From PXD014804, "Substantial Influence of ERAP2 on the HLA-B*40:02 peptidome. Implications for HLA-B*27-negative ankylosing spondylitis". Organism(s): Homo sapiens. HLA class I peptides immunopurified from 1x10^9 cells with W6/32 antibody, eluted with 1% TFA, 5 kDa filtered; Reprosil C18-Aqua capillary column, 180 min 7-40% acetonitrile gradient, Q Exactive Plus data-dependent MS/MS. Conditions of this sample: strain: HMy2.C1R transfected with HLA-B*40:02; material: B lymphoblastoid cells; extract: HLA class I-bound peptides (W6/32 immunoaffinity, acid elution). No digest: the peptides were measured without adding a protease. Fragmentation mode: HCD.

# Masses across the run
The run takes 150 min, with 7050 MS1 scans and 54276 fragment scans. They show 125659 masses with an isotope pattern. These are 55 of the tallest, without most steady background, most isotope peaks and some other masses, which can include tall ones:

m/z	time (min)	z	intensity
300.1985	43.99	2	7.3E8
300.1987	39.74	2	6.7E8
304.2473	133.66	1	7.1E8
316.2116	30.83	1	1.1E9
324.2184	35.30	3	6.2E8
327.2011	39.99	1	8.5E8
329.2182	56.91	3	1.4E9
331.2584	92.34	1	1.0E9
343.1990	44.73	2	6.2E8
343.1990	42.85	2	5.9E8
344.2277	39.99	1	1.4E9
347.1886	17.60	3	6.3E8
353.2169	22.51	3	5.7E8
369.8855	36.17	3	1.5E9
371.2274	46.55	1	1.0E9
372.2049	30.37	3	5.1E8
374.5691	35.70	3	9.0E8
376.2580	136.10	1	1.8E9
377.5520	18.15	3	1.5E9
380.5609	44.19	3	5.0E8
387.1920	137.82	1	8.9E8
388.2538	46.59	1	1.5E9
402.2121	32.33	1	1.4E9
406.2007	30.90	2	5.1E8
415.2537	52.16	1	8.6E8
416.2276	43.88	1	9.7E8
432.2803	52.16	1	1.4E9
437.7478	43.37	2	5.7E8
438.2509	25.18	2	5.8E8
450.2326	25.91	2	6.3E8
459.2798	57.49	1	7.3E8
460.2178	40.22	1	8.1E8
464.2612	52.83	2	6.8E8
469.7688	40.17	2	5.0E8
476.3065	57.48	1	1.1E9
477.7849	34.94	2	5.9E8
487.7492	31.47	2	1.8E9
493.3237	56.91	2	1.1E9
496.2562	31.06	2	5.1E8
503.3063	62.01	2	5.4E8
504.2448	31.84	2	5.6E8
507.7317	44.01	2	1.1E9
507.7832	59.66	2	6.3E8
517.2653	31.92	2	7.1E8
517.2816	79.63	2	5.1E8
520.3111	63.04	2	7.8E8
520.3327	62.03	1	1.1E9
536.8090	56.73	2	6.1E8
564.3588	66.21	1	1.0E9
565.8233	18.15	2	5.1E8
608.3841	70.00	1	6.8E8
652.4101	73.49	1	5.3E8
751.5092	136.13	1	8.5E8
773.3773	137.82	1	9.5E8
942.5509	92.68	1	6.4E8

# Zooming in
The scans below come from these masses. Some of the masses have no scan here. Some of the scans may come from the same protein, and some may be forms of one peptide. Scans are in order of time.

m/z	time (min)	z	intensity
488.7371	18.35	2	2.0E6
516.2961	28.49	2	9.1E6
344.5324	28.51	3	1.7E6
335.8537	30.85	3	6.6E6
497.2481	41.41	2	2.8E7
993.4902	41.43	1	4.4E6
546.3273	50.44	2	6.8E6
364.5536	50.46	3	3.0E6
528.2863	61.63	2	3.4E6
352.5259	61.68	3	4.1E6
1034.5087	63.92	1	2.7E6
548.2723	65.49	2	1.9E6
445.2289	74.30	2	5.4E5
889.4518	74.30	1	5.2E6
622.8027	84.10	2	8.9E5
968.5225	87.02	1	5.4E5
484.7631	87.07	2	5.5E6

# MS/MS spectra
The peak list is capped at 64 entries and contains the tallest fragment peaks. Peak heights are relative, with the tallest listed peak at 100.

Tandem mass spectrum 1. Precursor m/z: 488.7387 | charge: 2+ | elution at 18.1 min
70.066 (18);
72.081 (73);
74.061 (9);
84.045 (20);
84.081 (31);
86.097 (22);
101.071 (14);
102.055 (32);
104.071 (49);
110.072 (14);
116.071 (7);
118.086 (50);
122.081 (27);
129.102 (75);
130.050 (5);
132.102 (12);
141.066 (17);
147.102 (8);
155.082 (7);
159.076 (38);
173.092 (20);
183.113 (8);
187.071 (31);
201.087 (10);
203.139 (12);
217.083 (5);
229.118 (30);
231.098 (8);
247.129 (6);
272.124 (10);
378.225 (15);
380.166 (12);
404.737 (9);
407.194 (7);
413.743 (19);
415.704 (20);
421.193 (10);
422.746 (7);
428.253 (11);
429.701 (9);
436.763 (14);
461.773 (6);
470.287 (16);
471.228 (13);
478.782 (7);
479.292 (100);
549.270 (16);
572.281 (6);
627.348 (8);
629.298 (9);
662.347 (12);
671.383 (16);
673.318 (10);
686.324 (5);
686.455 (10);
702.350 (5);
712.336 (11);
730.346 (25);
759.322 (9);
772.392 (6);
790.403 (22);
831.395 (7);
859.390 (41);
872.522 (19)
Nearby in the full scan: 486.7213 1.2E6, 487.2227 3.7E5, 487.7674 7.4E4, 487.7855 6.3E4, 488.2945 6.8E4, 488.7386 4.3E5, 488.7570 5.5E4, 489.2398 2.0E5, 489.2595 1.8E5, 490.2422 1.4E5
Best candidate: GEQRTGTEV (0.99)
From: Myb/SANT-like DNA-binding domain-containing protein 4 (MSANTD4, Q8NCY6)
Matched peaks:
118.086,y1 +V
247.129,y2 +E
662.347,y6
790.403,y7 +Q
187.071,b2 +GE
471.228,b4 +QR
572.281,b5 +T
629.298,b6 +G
730.346,b7 +T
859.390,b8 +E
229.118,y2-18
772.392,y7-18
712.336,b7-18
421.193,b8-18^2
159.076,a2
702.350,a7
831.395,a8
72.081,Imm-V
74.061,Imm-T
84.045,Imm-E-18
101.071,Imm-Q
102.055,Imm-E

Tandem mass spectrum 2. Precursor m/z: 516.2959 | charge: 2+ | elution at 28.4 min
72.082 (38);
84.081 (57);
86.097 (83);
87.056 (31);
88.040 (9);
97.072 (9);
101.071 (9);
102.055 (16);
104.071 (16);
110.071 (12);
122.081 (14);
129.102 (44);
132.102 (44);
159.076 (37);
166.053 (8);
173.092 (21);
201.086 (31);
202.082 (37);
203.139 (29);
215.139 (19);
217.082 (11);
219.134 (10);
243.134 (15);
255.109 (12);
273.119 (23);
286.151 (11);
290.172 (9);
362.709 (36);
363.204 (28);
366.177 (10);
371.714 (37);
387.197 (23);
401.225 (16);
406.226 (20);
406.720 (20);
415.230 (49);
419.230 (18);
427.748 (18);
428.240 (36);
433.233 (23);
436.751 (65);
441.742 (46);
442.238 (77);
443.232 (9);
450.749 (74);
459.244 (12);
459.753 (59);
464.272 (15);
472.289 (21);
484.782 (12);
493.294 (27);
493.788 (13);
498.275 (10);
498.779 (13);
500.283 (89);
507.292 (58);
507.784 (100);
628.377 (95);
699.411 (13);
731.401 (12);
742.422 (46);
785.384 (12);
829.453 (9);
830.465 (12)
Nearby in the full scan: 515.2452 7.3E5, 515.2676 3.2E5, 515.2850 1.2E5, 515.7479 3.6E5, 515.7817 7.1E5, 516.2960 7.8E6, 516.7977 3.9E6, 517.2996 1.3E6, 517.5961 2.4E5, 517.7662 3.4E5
Best candidate: RETLKNSAL (0.99)
From: Glutamine--tRNA ligase (QARS1, P47897)
Matched peaks:
132.102,y1 +L
203.139,y2 +A
290.172,y3 +S
286.151,b2 +RE
387.197,b3 +T
500.283,b4 +L
628.377,b5 +K
742.422,b6 +N
371.714,b6^2
829.453,b7 +S
415.230,b7^2
450.749,b8^2 +A
362.709,b6-18^2
363.204,b6-17^2
406.226,b7-18^2
406.720,b7-17^2
441.742,b8-18^2
442.238,b8-17^2
472.289,a4
507.292,prec-18^2
507.784,prec-17^2
159.076,internal SA
202.082,internal NS
215.139,internal TL
255.109,internal NSA-18
273.119,internal NSA
84.081,Imm-K-17
86.097,Imm-L/I
87.056,Imm-N
102.055,Imm-E

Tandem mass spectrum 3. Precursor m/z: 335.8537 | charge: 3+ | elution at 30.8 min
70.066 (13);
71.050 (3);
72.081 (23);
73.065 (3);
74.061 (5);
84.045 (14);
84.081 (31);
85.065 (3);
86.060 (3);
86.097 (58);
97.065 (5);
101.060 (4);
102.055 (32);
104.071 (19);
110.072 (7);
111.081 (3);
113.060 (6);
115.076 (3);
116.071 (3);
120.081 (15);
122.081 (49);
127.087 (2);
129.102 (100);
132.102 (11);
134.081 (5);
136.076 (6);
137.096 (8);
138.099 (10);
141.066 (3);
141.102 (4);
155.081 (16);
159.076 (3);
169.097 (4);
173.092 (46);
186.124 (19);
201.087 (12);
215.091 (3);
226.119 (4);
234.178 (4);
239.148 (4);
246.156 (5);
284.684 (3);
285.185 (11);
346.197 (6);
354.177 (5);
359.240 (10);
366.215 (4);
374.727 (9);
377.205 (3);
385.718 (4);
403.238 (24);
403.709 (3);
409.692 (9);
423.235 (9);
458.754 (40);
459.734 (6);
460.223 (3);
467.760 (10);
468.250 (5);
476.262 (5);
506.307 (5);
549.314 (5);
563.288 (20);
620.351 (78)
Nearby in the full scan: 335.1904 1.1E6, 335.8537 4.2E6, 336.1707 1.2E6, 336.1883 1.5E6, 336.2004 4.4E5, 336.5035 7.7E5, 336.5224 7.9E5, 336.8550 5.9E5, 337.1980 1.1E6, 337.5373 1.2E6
Best candidate: AEGKGGFIRA (0.99)
From: F-box DNA helicase 1 (FBH1, Q8NFZ0)
Matched peaks:
246.156,y2 +RA
359.240,y3 +I
506.307,y4 +F
620.351,y6 +GG
374.727,y7^2 +K
403.238,y8^2 +G
467.760,y9^2 +E
201.087,b2 +AE
458.754,b9^2
366.215,y7-17^2
173.092,a2
84.045,Imm-E-18
84.081,Imm-K-17
86.097,Imm-L/I
102.055,Imm-E
120.081,Imm-F

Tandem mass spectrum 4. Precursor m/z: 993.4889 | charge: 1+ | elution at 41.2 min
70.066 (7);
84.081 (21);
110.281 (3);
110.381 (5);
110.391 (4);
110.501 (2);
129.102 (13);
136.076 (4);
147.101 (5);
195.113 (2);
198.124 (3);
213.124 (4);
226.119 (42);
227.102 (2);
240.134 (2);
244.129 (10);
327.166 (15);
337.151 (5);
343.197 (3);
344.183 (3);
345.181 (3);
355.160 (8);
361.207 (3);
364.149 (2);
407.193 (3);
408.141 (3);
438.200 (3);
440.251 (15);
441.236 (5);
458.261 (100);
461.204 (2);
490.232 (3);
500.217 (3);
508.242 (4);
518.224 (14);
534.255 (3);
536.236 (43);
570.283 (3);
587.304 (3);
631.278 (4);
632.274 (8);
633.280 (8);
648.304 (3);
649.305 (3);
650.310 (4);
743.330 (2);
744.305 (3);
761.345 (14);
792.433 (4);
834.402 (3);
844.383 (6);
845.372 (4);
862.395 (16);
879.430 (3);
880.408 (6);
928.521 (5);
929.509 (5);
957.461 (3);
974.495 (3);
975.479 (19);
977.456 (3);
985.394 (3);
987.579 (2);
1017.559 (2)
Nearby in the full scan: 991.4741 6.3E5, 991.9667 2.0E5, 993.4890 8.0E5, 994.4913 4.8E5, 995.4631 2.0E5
Best candidate: KDYEPQTI (0.99)
From: Ubiquitin carboxyl-terminal hydrolase 48 (USP48, Q86UV5)
Matched peaks:
361.207,y3 +QTI
458.261,y4 +P
587.304,y5 +E
244.129,b2 +KD
407.193,b3 +Y
536.236,b4 +E
761.345,b6 +PQ
862.395,b7 +T
343.197,y3-18
440.251,y4-18
441.236,y4-17
570.283,y5-17
518.224,b4-18
743.330,b6-18
844.383,b7-18
845.372,b7-17
508.242,a4
834.402,a7
975.479,prec-18
198.124,internal PQ-28
226.119,internal PQ
227.102,internal EP
327.166,internal PQT
337.151,internal EPQ-18
355.160,internal EPQ
408.141,internal DYE
70.066,Imm-P
84.081,Imm-K-17
136.076,Imm-Y

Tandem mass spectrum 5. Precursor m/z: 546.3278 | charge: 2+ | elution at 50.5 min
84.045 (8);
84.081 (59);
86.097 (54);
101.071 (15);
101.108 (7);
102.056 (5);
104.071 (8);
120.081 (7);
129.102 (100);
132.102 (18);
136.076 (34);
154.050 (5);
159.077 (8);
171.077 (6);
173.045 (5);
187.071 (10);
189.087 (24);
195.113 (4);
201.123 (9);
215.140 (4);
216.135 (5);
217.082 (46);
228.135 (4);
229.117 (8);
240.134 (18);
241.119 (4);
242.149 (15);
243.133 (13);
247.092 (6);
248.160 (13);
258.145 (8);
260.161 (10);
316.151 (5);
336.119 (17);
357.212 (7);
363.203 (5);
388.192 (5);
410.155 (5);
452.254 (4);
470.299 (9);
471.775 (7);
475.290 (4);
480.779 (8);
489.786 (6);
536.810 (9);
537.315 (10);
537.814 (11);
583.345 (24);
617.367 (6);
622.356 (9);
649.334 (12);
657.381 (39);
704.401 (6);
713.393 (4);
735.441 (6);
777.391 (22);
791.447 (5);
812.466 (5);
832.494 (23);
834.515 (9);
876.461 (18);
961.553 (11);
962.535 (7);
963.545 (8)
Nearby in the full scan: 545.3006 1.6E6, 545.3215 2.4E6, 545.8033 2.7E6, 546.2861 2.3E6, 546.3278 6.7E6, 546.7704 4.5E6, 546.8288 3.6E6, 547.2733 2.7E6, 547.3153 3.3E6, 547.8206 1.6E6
Best candidate: KEVIFSKQL (0.99)
From: Myb/SANT-like DNA-binding domain-containing protein 4 (MSANTD4, Q8NCY6)
Matched peaks:
132.102,y1 +L
260.161,y2 +Q
475.290,y4 +SK
622.356,y5 +F
735.441,y6 +I
834.515,y7 +V
963.545,y8 +E
258.145,b2 +KE
357.212,b3 +V
470.299,b4 +I
617.367,b5 +F
704.401,b6 +S
832.494,b7 +K
480.779,b8^2 +Q
242.149,y2-18
243.133,y2-17
240.134,b2-18
241.119,b2-17
471.775,b8-18^2
101.108,a1
537.315,prec-18^2
537.814,prec-17^2
363.203,internal FSK
84.045,Imm-E-18
84.081,Imm-K-17
86.097,Imm-L/I
101.071,Imm-Q
102.056,Imm-E
120.081,Imm-F
Further peaks fit a co-eluting peptide: SEVQDRVM(ox)L, charge 2, m/z 546.77; its peaks: b2 217.082, b3 316.151, y5 649.334, y6 777.391, y7 876.461

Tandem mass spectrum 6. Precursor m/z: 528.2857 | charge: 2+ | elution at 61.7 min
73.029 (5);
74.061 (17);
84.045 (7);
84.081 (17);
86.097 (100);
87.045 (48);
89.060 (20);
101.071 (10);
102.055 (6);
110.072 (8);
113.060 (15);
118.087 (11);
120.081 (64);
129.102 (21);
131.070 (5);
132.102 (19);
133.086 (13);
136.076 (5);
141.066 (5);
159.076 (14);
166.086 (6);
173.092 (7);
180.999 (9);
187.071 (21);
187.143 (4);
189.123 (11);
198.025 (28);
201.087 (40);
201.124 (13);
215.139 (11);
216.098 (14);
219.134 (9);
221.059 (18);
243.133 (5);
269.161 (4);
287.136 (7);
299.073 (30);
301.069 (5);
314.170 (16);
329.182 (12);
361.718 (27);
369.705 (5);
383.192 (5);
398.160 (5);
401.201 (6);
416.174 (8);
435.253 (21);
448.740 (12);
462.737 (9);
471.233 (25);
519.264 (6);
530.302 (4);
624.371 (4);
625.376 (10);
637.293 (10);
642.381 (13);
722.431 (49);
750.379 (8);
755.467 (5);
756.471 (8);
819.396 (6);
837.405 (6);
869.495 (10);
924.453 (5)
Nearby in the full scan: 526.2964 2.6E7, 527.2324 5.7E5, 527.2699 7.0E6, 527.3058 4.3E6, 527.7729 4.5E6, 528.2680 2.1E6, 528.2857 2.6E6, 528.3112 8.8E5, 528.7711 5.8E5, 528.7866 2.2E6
Best candidate: GEFPSRIHL (0.99)
From: F-box DNA helicase 1 (FBH1, Q8NFZ0)
Matched peaks:
132.102,y1 +L
269.161,y2 +H
625.376,y5 +SRI
722.431,y6 +P
361.718,y6^2
869.495,y7 +F
435.253,y7^2
187.071,b2 +GE
462.737,b8^2
159.076,a2
84.045,Imm-E-18
86.097,Imm-L/I
102.055,Imm-E
110.072,Imm-H
120.081,Imm-F

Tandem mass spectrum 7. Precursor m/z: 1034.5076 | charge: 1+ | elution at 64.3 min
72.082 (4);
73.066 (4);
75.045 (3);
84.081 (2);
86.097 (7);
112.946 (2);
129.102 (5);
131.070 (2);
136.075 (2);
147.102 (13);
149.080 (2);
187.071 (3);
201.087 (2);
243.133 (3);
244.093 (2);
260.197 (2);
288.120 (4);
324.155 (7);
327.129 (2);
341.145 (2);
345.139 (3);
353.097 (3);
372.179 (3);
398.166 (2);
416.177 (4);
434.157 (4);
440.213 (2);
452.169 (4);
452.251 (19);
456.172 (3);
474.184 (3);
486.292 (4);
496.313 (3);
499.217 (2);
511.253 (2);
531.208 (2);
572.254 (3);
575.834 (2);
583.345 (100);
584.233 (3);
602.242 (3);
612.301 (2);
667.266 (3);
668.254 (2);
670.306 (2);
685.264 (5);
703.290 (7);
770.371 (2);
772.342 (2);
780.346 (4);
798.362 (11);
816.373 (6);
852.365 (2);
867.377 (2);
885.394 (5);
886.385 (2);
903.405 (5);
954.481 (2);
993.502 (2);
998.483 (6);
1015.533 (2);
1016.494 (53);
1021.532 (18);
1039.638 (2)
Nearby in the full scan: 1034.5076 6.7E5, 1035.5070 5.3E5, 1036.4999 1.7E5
Best candidate: GETADQTLSL (0.90)
From: Glutamine--tRNA ligase (QARS1, P47897)
Matched peaks:
187.071,b2 +GE
288.120,b3 +T
474.184,b5 +AD
602.242,b6 +Q
703.290,b7 +T
816.373,b8 +L
903.405,b9 +S
456.172,b5-18
584.233,b6-18
798.362,b8-18
885.394,b9-18
886.385,b9-17
1016.494,prec-18
327.129,internal DQT-18
345.139,internal DQT
416.177,internal TADQ
86.097,Imm-L/I

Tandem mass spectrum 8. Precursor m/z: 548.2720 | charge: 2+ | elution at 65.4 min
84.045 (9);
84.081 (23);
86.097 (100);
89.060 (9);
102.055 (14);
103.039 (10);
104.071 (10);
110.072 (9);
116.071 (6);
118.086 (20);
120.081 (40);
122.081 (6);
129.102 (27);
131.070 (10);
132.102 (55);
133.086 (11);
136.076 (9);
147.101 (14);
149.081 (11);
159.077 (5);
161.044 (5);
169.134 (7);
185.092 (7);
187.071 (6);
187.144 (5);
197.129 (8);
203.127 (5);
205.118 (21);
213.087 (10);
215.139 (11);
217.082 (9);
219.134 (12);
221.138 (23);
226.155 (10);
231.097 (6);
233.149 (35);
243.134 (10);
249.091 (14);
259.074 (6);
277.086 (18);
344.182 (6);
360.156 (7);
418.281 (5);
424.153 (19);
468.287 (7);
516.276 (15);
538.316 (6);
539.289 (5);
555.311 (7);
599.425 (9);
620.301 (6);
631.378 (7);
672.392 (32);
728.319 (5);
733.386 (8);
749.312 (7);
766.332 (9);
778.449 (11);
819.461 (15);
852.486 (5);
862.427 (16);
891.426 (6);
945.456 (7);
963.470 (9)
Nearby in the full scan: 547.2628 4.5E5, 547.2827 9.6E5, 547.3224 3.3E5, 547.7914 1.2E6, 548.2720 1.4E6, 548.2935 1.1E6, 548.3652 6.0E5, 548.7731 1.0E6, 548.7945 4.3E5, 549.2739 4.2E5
Best candidate: M(ox)EFPKIESV (0.98)
From: tRNA (cytosine(38)-C(5))-methyltransferase (TRDMT1, O14717)
Matched peaks:
118.086,y1 +V
205.118,y2 +S
672.392,y6
819.461,y7 +F
277.086,b2 +M(ox)E
424.153,b3 +F
891.426,b7
213.087,b2-64
259.074,b2-18
360.156,b3-64
249.091,a2
516.276,prec-64^2
555.311,internal PKIES
84.045,Imm-E-18
84.081,Imm-K-17
86.097,Imm-L/I
102.055,Imm-E
120.081,Imm-F

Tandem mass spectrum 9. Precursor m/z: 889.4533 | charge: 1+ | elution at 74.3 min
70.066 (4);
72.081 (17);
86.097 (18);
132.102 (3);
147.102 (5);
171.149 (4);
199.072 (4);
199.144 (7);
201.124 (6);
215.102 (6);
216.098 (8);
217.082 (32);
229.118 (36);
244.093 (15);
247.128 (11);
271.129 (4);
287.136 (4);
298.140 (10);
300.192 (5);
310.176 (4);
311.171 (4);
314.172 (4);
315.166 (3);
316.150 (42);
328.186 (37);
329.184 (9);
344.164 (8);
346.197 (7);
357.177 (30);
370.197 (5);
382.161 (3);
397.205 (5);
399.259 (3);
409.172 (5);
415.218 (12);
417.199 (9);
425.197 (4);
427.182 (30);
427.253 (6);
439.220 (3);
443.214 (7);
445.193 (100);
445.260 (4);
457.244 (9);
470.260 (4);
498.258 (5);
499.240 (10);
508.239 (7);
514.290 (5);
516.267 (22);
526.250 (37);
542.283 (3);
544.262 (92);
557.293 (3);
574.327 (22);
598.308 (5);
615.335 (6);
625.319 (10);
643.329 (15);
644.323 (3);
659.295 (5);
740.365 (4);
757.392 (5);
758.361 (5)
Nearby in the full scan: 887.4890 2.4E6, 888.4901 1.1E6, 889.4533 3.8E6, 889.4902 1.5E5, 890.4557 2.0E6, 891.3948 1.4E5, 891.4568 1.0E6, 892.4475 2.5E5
Best candidate: SEVEVVDL (0.95)
From: Protein DENND6B (DENND6B, Q8NEG7)
Matched peaks:
132.102,y1 +L
247.128,y2 +D
346.197,y3 +V
217.082,b2 +SE
316.150,b3 +V
445.193,b4 +E
544.262,b5 +V
643.329,b6 +V
758.361,b7 +D
229.118,y2-18
328.186,y3-18
427.253,y4-18
427.182,b4-18
526.250,b5-18
625.319,b6-18
417.199,a4
516.267,a5
615.335,a6
171.149,internal VV-28
199.144,internal VV
215.102,internal VD
314.172,internal VVD
443.214,internal EVVD
72.081,Imm-V
86.097,Imm-L/I

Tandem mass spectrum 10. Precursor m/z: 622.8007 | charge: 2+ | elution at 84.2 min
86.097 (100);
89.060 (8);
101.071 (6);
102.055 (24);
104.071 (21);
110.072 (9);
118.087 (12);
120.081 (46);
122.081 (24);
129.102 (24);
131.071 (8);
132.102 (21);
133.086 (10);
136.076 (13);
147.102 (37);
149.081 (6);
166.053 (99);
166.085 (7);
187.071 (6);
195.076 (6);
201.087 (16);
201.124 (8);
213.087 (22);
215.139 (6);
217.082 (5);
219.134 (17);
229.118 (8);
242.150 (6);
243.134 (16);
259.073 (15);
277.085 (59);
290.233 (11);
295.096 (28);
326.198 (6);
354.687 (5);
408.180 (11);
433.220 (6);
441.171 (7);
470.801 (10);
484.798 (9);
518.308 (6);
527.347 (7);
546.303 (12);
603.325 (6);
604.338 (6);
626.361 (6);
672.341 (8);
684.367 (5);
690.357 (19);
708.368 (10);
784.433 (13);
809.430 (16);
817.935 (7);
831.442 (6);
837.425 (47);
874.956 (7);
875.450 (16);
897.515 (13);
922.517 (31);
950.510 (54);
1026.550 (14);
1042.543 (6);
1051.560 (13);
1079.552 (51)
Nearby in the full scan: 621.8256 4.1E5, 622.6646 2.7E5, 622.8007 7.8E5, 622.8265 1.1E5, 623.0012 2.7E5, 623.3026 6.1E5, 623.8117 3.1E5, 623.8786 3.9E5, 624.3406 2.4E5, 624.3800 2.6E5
Best candidate: REFIGSFLEM(ox) (0.99)
From: Choline-phosphate cytidylyltransferase A (PCYT1A, P49585)
Matched peaks:
166.053,y1 +M(ox)
295.096,y2 +E
408.180,y3 +L
433.220,b3 +REF
546.303,b4 +I
603.325,b5 +G
690.357,b6 +S
837.425,b7 +F
950.510,b8 +L
1079.552,b9 +E
277.085,y2-18
672.341,b6-18
518.308,a4
809.430,a7
922.517,a8
1051.560,a9
215.139,internal LE-28
243.134,internal LE
86.097,Imm-L/I
102.055,Imm-E
120.081,Imm-F

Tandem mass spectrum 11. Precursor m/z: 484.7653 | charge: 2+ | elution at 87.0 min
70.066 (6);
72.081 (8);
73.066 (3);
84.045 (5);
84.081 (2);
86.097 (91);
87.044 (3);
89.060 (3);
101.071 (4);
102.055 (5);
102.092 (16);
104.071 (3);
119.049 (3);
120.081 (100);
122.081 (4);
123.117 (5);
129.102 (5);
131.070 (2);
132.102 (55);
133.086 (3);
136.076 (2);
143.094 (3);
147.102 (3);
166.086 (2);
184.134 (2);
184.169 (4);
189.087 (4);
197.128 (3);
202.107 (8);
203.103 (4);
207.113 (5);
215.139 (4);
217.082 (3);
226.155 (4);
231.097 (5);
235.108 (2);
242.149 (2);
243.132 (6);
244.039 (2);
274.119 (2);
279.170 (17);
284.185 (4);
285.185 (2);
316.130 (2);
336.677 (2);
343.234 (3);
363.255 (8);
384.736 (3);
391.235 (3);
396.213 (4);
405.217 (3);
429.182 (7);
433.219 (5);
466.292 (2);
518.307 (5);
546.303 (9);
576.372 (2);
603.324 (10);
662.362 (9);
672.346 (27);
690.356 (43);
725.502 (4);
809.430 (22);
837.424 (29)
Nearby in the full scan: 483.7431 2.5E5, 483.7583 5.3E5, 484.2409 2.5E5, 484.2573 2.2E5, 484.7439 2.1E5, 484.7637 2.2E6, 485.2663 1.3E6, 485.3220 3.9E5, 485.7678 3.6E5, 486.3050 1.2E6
Relative to scan 10, the neutral mass is about 276.07 Da lighter. Shared peaks include that scan's b3, b4, b5, b6 and b7.
Best candidate: REFIGSFL (0.98)
From: Choline-phosphate cytidylyltransferase A (PCYT1A, P49585)
Matched peaks:
132.102,y1 +L
279.170,y2 +F
433.219,b3 +REF
546.303,b4 +I
603.324,b5 +G
690.356,b6 +S
837.424,b7 +F
672.346,b6-18
336.677,b6-18^2
518.307,a4
662.362,a6
809.430,a7
207.113,internal SF-28
235.108,internal SF
84.045,Imm-E-18
86.097,Imm-L/I
102.055,Imm-E
120.081,Imm-F

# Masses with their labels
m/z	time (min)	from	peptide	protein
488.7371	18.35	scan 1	GEQRTGTEV	MSANTD4
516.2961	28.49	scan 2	RETLKNSAL	QARS1
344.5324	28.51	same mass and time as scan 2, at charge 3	RETLKNSAL	QARS1
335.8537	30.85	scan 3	AEGKGGFIRA	FBH1
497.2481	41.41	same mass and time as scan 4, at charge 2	KDYEPQTI	USP48
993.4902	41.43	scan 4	KDYEPQTI	USP48
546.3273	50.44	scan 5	KEVIFSKQL	MSANTD4
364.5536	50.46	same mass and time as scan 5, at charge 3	KEVIFSKQL	MSANTD4
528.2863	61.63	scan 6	GEFPSRIHL	FBH1
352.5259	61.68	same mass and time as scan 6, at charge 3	GEFPSRIHL	FBH1
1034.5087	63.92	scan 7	GETADQTLSL	QARS1
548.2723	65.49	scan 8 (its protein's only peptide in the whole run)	M(ox)EFPKIESV	TRDMT1 (rests on one peptide)
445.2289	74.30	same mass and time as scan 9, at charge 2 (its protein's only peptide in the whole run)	SEVEVVDL	DENND6B (rests on one peptide)
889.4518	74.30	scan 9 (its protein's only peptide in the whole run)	SEVEVVDL	DENND6B (rests on one peptide)
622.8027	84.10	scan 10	REFIGSFLEM(ox)	PCYT1A
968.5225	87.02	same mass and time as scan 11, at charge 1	REFIGSFL	PCYT1A
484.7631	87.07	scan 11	REFIGSFL	PCYT1A

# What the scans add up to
- Scans 1 and 5: 2 peptides of Myb/SANT-like DNA-binding domain-containing protein 4 (MSANTD4, Q8NCY6). These scans cover residues 28-36 and 61-69 of its 345 residues.
- Scans 2 and 7: 2 peptides of Glutamine--tRNA ligase (QARS1, P47897). These scans cover residues 21-29 and 211-220 of its 775 residues.
- Scans 3 and 6: 2 peptides of F-box DNA helicase 1 (FBH1, Q8NFZ0). These scans cover residues 544-553 and 764-772 of its 1043 residues.
- Scans 10 and 11: 2 peptides of Choline-phosphate cytidylyltransferase A (PCYT1A, P49585). These scans cover residues 283-292 of its 367 residues.